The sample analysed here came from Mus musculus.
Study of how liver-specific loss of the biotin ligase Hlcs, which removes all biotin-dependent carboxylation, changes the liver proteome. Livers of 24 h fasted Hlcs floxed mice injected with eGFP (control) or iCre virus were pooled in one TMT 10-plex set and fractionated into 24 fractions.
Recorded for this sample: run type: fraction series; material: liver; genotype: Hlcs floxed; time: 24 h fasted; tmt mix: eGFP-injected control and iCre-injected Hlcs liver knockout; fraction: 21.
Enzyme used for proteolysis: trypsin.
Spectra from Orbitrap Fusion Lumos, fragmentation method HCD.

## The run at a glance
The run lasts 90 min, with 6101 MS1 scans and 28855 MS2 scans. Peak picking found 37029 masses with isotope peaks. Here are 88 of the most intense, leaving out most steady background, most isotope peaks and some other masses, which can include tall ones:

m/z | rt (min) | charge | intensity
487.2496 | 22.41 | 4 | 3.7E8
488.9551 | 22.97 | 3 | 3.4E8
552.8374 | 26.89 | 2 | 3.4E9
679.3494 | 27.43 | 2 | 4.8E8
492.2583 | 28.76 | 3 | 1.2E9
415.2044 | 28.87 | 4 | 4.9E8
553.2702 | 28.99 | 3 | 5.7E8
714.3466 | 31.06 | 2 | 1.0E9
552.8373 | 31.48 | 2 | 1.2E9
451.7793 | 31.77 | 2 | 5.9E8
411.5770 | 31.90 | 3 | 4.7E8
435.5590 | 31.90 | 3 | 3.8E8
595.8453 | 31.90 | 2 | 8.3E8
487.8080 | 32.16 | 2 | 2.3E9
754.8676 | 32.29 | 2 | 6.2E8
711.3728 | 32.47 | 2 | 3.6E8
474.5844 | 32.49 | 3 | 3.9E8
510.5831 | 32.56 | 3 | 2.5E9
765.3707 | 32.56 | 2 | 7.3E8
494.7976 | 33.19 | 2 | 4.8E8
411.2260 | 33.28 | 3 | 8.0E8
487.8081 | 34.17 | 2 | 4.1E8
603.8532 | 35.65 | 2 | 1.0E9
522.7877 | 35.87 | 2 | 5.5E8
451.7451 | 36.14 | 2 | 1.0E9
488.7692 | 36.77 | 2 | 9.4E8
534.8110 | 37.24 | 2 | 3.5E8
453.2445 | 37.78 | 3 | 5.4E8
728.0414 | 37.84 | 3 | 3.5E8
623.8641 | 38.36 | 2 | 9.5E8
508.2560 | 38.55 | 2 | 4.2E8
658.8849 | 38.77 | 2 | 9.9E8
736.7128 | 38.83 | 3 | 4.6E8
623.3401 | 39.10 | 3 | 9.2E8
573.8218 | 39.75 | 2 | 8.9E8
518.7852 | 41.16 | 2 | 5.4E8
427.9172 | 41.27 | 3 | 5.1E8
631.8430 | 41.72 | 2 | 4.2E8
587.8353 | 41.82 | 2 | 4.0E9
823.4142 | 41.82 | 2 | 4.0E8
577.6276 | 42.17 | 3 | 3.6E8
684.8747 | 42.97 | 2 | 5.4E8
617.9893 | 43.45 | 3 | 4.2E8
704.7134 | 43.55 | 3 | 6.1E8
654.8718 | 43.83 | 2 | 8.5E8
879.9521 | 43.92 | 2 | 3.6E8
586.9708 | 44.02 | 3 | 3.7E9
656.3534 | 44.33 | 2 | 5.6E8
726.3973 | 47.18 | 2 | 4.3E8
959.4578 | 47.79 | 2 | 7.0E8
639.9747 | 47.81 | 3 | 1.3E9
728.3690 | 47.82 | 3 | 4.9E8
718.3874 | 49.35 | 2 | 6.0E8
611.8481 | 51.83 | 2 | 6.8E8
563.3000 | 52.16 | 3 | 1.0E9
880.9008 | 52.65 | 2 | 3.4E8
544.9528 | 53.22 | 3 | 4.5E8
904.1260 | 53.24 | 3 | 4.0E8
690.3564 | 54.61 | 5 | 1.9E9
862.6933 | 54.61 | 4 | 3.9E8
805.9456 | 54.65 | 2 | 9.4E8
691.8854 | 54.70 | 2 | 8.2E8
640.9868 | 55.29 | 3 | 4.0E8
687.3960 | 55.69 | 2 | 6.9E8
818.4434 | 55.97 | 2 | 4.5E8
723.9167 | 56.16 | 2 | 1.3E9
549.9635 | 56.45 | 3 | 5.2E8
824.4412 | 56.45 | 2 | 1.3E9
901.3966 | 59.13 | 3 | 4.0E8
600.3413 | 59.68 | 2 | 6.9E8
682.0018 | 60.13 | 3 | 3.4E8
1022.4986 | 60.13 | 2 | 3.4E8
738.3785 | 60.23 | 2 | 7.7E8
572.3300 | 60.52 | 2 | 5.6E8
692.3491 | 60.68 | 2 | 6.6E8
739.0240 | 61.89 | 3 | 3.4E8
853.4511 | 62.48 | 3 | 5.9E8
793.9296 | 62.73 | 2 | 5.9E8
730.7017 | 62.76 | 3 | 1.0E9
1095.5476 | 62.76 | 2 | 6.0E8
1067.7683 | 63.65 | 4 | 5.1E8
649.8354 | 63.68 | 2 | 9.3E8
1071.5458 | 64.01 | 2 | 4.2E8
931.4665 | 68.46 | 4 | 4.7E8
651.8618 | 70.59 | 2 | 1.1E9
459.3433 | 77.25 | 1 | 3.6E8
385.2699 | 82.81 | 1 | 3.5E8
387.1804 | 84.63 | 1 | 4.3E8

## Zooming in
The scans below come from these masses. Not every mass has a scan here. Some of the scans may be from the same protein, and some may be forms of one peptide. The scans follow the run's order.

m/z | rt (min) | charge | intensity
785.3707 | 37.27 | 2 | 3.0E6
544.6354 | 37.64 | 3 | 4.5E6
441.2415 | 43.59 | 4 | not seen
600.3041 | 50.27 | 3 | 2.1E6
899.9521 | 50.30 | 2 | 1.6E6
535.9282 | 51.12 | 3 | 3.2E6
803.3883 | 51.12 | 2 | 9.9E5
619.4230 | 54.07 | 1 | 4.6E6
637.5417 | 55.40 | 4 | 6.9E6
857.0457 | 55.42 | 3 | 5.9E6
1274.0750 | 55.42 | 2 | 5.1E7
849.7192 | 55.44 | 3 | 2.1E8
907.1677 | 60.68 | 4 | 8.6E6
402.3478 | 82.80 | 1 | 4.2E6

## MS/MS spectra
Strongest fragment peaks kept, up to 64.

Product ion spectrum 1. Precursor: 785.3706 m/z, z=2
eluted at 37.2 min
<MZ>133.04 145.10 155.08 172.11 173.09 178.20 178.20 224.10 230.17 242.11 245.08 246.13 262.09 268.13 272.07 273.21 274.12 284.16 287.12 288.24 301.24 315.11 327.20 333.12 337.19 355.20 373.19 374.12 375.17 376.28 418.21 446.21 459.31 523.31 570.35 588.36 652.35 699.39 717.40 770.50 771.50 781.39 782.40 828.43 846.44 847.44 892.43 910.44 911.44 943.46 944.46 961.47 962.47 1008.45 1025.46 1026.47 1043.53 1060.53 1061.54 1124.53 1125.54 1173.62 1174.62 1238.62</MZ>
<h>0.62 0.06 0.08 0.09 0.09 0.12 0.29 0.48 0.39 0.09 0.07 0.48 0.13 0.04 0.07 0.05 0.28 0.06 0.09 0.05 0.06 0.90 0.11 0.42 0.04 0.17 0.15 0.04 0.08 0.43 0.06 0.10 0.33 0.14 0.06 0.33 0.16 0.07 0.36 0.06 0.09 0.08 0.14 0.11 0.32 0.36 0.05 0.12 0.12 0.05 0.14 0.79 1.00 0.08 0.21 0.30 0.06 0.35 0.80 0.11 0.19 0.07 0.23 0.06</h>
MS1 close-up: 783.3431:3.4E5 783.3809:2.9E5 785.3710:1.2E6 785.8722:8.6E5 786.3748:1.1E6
Best candidate: ATC(cam)LVDEEEM(ox)K(tmt)
Match probability: 0.99
Source protein: Inter-alpha-trypsin inhibitor heavy chain H1 (Itih1, Q61702)
Labelled peaks: 315.11 b3-H2O, 961.47 y6-CH4SO, 133.04 immonium C(cam), 376.28 y1, 333.12 b3, 230.17 cleaved tag, 717.40 y4-CH4SO, 1060.53 y7-CH4SO, 588.36 y3-CH4SO, 459.31 y2-CH4SO, 846.44 y5-CH4SO, 1025.46 y6, 652.35 y3, 373.19 internal C(cam)LV, 523.31 y2, 911.44 y5 iso1, 910.44 y5, 1124.53 y7, 446.21 b4, 173.09 b2, 781.39 y4, 375.17 internal TC(cam)L, 155.08 b2-H2O, 1173.62 y8-CH4SO, 418.21 a4, 145.10 a2, 892.43 y5-H2O, 374.12 internal DEE

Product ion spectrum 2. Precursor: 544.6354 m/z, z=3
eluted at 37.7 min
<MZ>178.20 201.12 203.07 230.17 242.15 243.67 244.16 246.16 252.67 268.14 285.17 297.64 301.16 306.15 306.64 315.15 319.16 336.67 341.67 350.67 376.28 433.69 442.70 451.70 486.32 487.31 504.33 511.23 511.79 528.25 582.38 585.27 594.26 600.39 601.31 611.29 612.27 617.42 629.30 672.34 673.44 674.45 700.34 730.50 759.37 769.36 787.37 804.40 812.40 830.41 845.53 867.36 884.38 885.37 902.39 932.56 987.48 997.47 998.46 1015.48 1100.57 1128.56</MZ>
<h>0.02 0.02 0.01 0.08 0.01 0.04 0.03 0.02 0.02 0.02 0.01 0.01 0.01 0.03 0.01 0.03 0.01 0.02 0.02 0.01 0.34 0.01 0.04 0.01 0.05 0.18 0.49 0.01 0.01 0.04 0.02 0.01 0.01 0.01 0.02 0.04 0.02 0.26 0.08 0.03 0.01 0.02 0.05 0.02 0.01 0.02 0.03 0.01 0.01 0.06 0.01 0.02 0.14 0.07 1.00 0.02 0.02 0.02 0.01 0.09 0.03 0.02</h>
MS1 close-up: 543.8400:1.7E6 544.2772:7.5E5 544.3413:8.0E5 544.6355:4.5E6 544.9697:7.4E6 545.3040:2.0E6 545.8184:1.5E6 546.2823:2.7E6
Best candidate: QRENTASDILQK(tmt)
Match probability: 0.99
Source protein: DnaJ homolog subfamily C member 11 (Dnajc11, Q5U458)
Labelled peaks: 902.39 b8, 504.33 y2, 376.28 y1, 617.42 y3, 487.31 y2-NH3, 884.38 b8-H2O, 1015.48 b9, 230.17 cleaved tag, 629.30 b5, 885.37 b8-NH3, 700.34 b6, 486.32 y2-H2O, 611.29 b5-H2O, 528.25 b4, 442.70 b8-H2O^2, 315.15 b5^2, 244.16 y2-NH3^2, 306.15 b5-H2O^2, 1100.57 a10, 787.37 b7, 672.34 a6, 730.50 y4, 932.56 y6, 601.31 a5, 997.47 b9-H2O, 341.67 b6-H2O^2, 612.27 b5-NH3, 769.36 b7-H2O, 268.14 b2-NH3, 1128.56 b10, 987.48 a9, 252.67 y2^2, 600.39 y3-NH3, 203.07 internal SD, 759.37 a7, 285.17 b2, 306.64 b5-NH3^2, 511.23 b4-NH3, 242.15 internal LQ, 845.53 y5, 998.46 b9-NH3, 451.70 b8^2, 350.67 b6^2

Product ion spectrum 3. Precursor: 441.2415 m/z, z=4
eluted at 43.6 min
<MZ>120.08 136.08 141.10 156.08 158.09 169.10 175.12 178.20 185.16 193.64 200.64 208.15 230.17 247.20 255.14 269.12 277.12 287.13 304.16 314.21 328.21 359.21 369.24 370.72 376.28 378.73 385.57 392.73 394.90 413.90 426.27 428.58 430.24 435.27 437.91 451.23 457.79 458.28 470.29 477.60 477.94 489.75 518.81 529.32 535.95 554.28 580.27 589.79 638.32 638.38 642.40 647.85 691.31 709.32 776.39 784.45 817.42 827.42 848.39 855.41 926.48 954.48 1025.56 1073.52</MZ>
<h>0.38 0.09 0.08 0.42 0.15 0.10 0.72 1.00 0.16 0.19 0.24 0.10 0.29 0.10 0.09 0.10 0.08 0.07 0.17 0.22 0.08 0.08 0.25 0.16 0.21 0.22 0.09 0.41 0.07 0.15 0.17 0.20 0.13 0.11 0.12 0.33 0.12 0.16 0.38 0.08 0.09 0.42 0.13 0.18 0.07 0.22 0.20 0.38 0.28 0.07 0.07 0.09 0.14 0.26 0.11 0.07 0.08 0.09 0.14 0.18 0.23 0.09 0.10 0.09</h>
Best candidate: (tmt)-RTPAEIREEFER
Match probability: 0.99
Source protein: DnaJ homolog subfamily C member 11 (Dnajc11, Q5U458)
Labelled peaks: 175.12 y1, 489.75 y7^2, 392.73 b5^2, 589.79 y9^2, 470.29 b2-NH3, 120.08 immonium F, 451.23 y3, 638.32 y10^2, 709.32 y5, 554.28 y8^2, 580.27 y4, 193.64 b1^2, 304.16 y2, 158.09 y1-NH3, 691.31 y5-H2O, 848.39 y6-NH3, 518.81 b7-NH3^2, 437.91 b9^3, 169.10 internal PA, 647.85 b9-NH3^2, 277.12 internal EF, 328.21 b4^2, 141.10 internal PA-CO, 287.13 y2-NH3, 394.90 b8^3, 784.45 b5, 638.38 b4-NH3

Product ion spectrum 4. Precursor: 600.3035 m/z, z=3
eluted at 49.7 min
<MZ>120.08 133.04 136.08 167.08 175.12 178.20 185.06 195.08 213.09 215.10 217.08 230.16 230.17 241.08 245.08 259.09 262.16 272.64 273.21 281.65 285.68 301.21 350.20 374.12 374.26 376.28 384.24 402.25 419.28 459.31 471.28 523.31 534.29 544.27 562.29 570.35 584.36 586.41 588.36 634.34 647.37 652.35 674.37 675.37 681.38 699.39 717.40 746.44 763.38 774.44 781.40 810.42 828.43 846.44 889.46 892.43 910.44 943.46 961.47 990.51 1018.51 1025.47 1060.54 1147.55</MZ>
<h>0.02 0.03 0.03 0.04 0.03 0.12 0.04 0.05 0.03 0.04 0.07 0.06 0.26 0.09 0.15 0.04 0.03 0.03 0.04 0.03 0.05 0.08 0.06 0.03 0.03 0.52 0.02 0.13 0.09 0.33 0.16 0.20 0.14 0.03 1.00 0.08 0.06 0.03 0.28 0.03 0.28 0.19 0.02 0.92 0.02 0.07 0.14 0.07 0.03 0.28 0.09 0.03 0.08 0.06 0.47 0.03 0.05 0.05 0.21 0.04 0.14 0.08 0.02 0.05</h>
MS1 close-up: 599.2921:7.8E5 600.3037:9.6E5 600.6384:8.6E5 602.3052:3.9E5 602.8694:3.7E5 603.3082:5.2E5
Relative to scan 1, this peptide measures about 229.16 Da heavier. The peaks in common include scan 1's y1, y2, y3, y4, y5 and y6. Shifted by that mass: scan 1's b2 to 402.25, b3 to 562.29, b4 to 675.37.
Best candidate: (tmt)-ATC(cam)LVDEEEM(ox)K(tmt)
Match probability: 0.99
Source protein: Inter-alpha-trypsin inhibitor heavy chain H1 (Itih1, Q61702)
Labelled peaks: 562.29 b3, 675.37 b4, 376.28 y1, 889.46 b6, 459.31 y2-CH4SO, 774.44 b5, 588.36 y3-CH4SO, 647.37 a4, 230.17 cleaved tag, 961.47 y6-CH4SO, 523.31 y2, 652.35 y3, 245.08 internal DE, 717.40 y4-CH4SO, 1018.51 b7, 534.29 a3, 402.25 b2, 781.40 y4, 241.08 internal EE-H2O, 1025.47 y6, 301.21 b1, 217.08 internal DE-CO, 746.44 a5, 846.44 y5-CH4SO, 230.16 y2-CH4SO^2, 1147.55 b8, 910.44 y5, 990.51 a7, 273.21 a1, 259.09 internal EE, 215.10 internal VD, 892.43 y5-H2O, 133.04 immonium C(cam), 262.16 y2^2, 374.12 internal DEE, 634.34 y3-H2O, 544.27 b3-H2O, 374.26 a2, 763.38 y4-H2O, 1060.54 y7-CH4SO, 384.24 b2-H2O

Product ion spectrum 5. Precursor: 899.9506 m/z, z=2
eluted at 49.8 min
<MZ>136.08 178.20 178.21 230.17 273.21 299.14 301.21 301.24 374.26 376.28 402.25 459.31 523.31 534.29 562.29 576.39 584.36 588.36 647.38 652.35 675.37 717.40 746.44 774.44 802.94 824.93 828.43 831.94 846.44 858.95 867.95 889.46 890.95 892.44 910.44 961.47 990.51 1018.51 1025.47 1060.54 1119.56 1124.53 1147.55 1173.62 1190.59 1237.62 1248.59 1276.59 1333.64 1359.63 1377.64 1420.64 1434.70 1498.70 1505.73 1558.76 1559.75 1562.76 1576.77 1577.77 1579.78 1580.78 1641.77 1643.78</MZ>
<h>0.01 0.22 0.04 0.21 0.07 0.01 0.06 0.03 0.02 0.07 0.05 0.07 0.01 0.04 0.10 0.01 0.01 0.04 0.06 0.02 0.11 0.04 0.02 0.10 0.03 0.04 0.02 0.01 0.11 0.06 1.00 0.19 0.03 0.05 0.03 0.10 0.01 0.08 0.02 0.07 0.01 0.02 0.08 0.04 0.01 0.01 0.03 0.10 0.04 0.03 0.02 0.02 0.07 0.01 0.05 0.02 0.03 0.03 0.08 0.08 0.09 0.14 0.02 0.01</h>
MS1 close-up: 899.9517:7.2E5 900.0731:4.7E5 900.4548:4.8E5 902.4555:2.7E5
Same neutral mass as scan 4, at another charge and at about the same time. Recurring here: that scan's b6, b7, b8, y1, y2, y3, y5 and y6.
Best candidate: (tmt)-ATC(cam)LVDEEEM(ox)K(tmt)
Match probability: 0.99
Source protein: Inter-alpha-trypsin inhibitor heavy chain H1 (Itih1, Q61702)
Labelled peaks: 867.95 precursor-CH4SO^2, 230.17 cleaved tag, 889.46 b6, 846.44 y5-CH4SO, 675.37 b4, 562.29 b3, 774.44 b5, 961.47 y6-CH4SO, 1276.59 b9, 1147.55 b8, 1018.51 b7, 376.28 y1, 273.21 a1, 1060.54 y7-CH4SO, 1434.70 y10-CH4SO, 459.31 y2-CH4SO, 301.21 b1, 647.38 a4, 402.25 b2, 588.36 y3-CH4SO, 717.40 y4-CH4SO, 534.29 a3, 1173.62 y8-CH4SO, 1248.59 a9, 1359.63 b10-CH4SO, 890.95 precursor-H2O^2, 910.44 y5, 746.44 a5, 374.26 a2, 1124.53 y7, 652.35 y3, 1025.47 y6, 523.31 y2, 1237.62 y8, 1498.70 y10, 990.51 a7, 1119.56 a8

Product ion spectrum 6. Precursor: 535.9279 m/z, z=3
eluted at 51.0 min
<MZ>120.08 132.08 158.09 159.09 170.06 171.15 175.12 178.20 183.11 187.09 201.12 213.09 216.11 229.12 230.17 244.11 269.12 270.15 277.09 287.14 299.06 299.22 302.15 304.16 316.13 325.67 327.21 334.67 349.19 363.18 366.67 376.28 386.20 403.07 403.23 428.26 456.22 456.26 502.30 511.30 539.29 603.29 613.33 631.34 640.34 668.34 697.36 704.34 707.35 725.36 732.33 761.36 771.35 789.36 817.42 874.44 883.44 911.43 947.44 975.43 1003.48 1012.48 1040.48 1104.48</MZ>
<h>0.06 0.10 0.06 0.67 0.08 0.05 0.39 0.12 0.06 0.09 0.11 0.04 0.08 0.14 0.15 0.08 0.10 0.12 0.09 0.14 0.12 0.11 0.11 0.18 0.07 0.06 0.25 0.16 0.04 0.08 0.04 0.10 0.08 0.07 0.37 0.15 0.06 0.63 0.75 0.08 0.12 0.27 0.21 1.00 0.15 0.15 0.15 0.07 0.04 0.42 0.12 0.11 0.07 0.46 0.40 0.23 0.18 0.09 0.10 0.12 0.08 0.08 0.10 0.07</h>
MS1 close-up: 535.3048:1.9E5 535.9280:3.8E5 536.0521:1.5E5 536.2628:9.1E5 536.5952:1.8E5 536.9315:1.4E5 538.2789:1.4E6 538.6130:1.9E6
Best candidate: RGLEM(ox)EGWEVVER
Match probability: 0.99
Source protein: DnaJ homolog subfamily C member 11 (Dnajc11, Q5U458)
Labelled peaks: 631.34 y5, 502.30 y4, 159.09 immonium W, 456.26 b4, 789.36 b7, 725.36 b7-CH4SO, 817.42 y6, 175.12 y1, 403.23 y3, 603.29 b5, 327.21 b3, 874.44 y7, 613.33 y5-H2O, 304.16 y2, 428.26 a4, 668.34 b6-CH4SO, 287.14 y2-NH3, 229.12 internal EV, 539.29 b5-CH4SO, 732.33 b6, 975.43 b8, 302.15 b5^2, 299.22 a3, 761.36 a7, 201.12 internal EV-CO, 1040.48 b9-CH4SO, 947.44 a8, 277.09 internal EM(ox), 244.11 internal GW, 1003.48 y8, 386.20 y3-NH3, 216.11 internal GW-CO, 1104.48 b9, 316.13 internal WE, 771.35 b7-H2O, 704.34 a6, 158.09 y1-NH3, 366.67 b6^2

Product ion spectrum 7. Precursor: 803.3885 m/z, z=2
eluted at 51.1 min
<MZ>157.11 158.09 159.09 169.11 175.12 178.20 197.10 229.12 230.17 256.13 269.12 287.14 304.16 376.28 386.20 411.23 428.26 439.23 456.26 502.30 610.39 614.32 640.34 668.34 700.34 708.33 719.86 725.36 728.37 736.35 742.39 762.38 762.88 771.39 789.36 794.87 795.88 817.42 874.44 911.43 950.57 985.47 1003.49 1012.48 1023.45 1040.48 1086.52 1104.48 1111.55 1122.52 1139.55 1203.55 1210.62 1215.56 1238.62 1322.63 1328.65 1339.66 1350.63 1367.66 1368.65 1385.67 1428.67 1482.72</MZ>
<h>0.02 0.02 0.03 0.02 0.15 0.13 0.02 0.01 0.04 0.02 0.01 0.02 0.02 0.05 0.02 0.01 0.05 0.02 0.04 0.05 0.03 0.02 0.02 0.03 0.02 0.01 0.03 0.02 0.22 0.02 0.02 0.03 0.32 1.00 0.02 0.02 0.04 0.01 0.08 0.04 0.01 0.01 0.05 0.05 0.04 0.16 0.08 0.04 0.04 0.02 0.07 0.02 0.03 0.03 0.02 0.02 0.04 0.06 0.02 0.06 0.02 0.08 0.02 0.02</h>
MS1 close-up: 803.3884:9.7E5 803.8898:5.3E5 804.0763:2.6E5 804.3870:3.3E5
Same neutral mass as scan 6, at another charge and at about the same time. The peaks in common include scan 6's b7, b9, y1, y2, y4, y6, y7 and y8.
Best candidate: RGLEM(ox)EGWEVVER
Match probability: 0.99
Source protein: DnaJ homolog subfamily C member 11 (Dnajc11, Q5U458)
Labelled peaks: 771.39 precursor-CH4SO^2, 1040.48 b9-CH4SO, 175.12 y1, 1086.52 y9-CH4SO, 1385.67 y12-CH4SO, 874.44 y7, 1139.55 b10-CH4SO, 1367.66 b12-CH4SO, 428.26 a4, 1003.49 y8, 502.30 y4, 1104.48 b9, 911.43 b8-CH4SO, 456.26 b4, 1328.65 y11-CH4SO, 1215.56 y10-CH4SO, 668.34 b6-CH4SO, 159.09 immonium W, 158.09 y1-NH3, 725.36 b7-CH4SO, 1238.62 b11-CH4SO, 197.10 b2-NH3, 157.11 y1-H2O, 794.87 precursor-NH3^2, 304.16 y2, 287.14 y2-NH3, 386.20 y3-NH3, 789.36 b7, 1203.55 b10, 439.23 b4-NH3, 985.47 y8-H2O, 817.42 y6

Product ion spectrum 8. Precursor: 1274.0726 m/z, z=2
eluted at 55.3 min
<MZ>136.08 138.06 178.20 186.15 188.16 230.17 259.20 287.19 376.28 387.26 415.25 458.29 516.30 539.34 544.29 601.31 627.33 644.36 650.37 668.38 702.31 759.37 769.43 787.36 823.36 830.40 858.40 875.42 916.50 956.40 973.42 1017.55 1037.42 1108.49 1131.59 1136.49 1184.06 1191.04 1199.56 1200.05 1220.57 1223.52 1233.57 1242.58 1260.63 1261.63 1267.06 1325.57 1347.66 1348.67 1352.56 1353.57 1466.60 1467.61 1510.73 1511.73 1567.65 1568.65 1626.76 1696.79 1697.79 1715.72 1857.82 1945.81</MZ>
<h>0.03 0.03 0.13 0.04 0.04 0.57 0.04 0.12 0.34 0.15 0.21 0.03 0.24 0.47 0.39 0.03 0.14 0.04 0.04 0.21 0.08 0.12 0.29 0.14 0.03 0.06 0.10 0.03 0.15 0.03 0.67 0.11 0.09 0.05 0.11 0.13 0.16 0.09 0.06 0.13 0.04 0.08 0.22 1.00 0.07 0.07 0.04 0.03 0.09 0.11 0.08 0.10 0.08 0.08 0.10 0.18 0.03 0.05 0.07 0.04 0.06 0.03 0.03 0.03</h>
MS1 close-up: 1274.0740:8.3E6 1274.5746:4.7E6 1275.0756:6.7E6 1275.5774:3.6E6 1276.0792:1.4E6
Best candidate: (tmt)-GQEM(ox)C(cam)ADYSENTFTEYK(tmt)
Match probability: 0.99
Source protein: Vitamin D-binding protein (Gc, P21614)
Labelled peaks: 973.42 b7-CH4SO, 230.17 cleaved tag, 539.34 y2, 544.29 b3, 376.28 y1, 769.43 y4, 516.30 a3, 415.25 b2, 668.38 y3, 1511.73 y10 iso1, 916.50 y5, 387.26 a2, 627.33 b4-CH4SO, 787.36 b5-CH4SO, 1136.49 b8-CH4SO, 287.19 b1, 1348.67 y9 iso1, 1131.59 y7, 1017.55 y6, 858.40 b6-CH4SO, 1510.73 y10, 1353.57 b10-CH4SO iso1, 1037.42 b7, 1347.66 y9, 1352.56 b10-CH4SO, 1467.61 b11-CH4SO iso1, 1223.52 b9-CH4SO, 1466.60 b11-CH4SO, 1261.63 y8 iso1, 1260.63 y8, 1697.79 y12 iso1, 1568.65 b12-CH4SO iso1, 259.20 a1, 650.37 y3-H2O, 1696.79 y12, 136.08 immonium Y, 1567.65 b12-CH4SO

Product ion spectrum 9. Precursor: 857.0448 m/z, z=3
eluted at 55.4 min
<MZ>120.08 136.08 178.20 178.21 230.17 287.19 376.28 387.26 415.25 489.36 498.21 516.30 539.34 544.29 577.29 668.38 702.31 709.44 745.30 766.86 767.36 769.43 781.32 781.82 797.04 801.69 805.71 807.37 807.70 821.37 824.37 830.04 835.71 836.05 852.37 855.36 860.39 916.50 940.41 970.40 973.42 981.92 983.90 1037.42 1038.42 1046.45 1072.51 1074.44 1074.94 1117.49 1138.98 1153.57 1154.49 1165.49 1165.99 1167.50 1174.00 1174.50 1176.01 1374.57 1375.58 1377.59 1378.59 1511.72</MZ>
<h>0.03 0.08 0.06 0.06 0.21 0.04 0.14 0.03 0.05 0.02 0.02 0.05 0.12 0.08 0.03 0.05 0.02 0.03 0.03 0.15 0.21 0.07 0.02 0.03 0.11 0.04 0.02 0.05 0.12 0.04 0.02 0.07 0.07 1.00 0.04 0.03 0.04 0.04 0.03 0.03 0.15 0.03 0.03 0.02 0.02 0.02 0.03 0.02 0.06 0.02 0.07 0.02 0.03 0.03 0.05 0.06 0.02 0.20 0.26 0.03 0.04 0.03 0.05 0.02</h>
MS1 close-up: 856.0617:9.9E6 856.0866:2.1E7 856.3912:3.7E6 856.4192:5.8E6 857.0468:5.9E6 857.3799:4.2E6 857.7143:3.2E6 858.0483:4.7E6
Best candidate: none found

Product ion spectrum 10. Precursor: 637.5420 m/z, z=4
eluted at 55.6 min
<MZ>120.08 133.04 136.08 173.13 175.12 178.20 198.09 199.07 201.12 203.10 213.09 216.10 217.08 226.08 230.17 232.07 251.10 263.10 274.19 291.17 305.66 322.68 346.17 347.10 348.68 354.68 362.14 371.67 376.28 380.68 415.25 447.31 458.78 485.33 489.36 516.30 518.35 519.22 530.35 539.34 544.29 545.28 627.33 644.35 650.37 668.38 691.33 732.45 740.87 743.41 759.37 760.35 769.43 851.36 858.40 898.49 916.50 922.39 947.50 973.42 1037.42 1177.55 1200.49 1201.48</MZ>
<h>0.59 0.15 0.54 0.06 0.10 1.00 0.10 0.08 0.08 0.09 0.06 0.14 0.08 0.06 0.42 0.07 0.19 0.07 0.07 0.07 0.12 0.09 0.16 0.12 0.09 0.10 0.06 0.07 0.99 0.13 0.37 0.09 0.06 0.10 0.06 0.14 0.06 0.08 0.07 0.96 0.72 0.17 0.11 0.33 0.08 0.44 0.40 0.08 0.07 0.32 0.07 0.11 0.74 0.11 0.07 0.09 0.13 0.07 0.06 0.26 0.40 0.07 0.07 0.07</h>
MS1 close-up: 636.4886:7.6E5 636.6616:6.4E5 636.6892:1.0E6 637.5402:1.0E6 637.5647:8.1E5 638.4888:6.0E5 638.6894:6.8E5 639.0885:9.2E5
Same neutral mass as scan 8, in a different charge state and at about the same time. Recurring here: scan 8's b2, b3, b7, y1, y2, y3, y4 and y5.
Best candidate: (tmt)-GQEM(ox)C(cam)ADYSENTFTEYK(tmt)
Match probability: 0.99
Source protein: Vitamin D-binding protein (Gc, P21614)
Labelled peaks: 376.28 y1, 539.34 y2, 769.43 y4, 544.29 b3, 120.08 immonium F, 136.08 immonium Y, 668.38 y3, 230.17 cleaved tag, 691.33 b4, 1037.42 b7, 415.25 b2, 973.42 b7-CH4SO, 251.10 internal YS, 133.04 immonium C(cam), 516.30 a3, 216.10 internal NT, 916.50 y5, 347.10 internal C(cam)AD, 627.33 b4-CH4SO, 851.36 b5, 198.09 internal NT-H2O, 898.49 y5-H2O, 217.08 internal SE, 650.37 y3-H2O, 199.07 internal SE-H2O, 232.07 internal C(cam)A, 922.39 b6, 1201.48 b8 iso1, 858.40 b6-CH4SO, 1200.49 b8

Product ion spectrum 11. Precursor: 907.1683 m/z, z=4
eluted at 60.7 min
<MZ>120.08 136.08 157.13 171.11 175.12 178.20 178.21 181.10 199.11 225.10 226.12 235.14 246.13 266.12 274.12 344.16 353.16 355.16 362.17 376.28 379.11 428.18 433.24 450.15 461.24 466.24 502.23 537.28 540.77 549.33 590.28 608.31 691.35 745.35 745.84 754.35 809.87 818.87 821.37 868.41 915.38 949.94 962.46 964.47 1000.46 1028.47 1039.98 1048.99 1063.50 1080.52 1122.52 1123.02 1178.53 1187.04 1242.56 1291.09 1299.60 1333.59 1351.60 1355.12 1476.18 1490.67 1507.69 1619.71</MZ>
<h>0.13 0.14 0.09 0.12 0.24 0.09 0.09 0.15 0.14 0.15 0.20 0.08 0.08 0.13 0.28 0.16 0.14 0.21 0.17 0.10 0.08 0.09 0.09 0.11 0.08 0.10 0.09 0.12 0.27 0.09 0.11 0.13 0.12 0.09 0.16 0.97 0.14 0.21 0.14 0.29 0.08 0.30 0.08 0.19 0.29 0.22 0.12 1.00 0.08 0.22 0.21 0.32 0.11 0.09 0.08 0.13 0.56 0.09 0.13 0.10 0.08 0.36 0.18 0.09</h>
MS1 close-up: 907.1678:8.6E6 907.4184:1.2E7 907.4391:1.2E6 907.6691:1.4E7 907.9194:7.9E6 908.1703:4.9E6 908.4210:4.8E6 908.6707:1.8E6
Best candidate: LC(cam)M(ox)AALSHQPQEFPTYVEPTNDEIC(cam)EAFRR
Match probability: 0.85
Source protein: Vitamin D-binding protein (Gc, P21614)
Labelled peaks: 1048.99 y17^2, 754.35 y12^2, 1299.60 y21^2, 1490.67 y12-NH3, 1123.02 y18^2 iso1, 949.94 y15^2, 1000.46 y16^2, 868.41 y14^2, 274.12 b2, 540.77 y8^2, 175.12 y1, 1080.52 y8, 1028.47 b9, 818.87 y13^2, 355.16 internal PQE, 1122.52 y18^2, 226.12 internal QP, 964.47 b9-CH4SO, 1507.69 y12, 362.17 internal PTY, 344.16 internal PTY-H2O, 745.84 y12-NH3^2, 181.10 internal PT-H2O, 225.10 internal SH, 136.08 immonium Y, 199.11 internal PT, 821.37 y6-NH3, 353.16 internal SHQ, 809.87 y13-H2O^2, 1291.09 y21-NH3^2, 266.12 internal HQ, 120.08 immonium F, 171.11 internal PT-CO, 1039.98 y17-H2O^2, 450.15 internal C(cam)M(ox)AA, 590.28 internal PTYVE, 1178.53 y9-NH3, 1355.12 y22-NH3^2, 466.24 internal LSHQ, 502.23 internal PQEF, 1187.04 y19^2, 1619.71 y13-NH3, 428.18 internal PTND, 549.33 y4, 1242.56 y20-NH3^2, 379.11 internal C(cam)M(ox)A, 1063.50 y8-NH3, 461.24 internal PTYV, 246.13 a2

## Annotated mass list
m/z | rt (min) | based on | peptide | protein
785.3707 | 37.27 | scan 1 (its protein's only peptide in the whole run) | ATC(cam)LVDEEEM(ox)K(tmt) | Itih1 (rests on one peptide)
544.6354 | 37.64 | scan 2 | QRENTASDILQK(tmt) | Dnajc11
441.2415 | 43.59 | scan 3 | (tmt)-RTPAEIREEFER | Dnajc11
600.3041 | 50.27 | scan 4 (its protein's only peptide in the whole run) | (tmt)-ATC(cam)LVDEEEM(ox)K(tmt) | Itih1 (rests on one peptide)
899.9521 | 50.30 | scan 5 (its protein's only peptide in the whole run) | (tmt)-ATC(cam)LVDEEEM(ox)K(tmt) | Itih1 (rests on one peptide)
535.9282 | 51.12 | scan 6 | RGLEM(ox)EGWEVVER | Dnajc11
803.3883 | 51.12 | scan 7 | RGLEM(ox)EGWEVVER | Dnajc11
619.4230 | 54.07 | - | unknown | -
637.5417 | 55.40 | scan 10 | (tmt)-GQEM(ox)C(cam)ADYSENTFTEYK(tmt) | Gc
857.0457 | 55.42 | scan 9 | unknown | -
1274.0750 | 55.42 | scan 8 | (tmt)-GQEM(ox)C(cam)ADYSENTFTEYK(tmt) | Gc
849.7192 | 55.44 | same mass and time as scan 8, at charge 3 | (tmt)-GQEM(ox)C(cam)ADYSENTFTEYK(tmt) | Gc
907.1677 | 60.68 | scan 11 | LC(cam)M(ox)AALSHQPQEFPTYVEPTNDEIC(cam)EAFRR | Gc
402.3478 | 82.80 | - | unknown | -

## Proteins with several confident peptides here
- Scans 2, 3, 6 and 7: 3 peptides of DnaJ homolog subfamily C member 11 (Dnajc11, Q5U458). These scans cover residues 84-96, 98-109 and 423-434 of its 559 residues.
- Scans 8, 10 and 11: 2 peptides of Vitamin D-binding protein (Gc, P21614). These scans cover residues 121-150 and 403-419 of its 476 residues.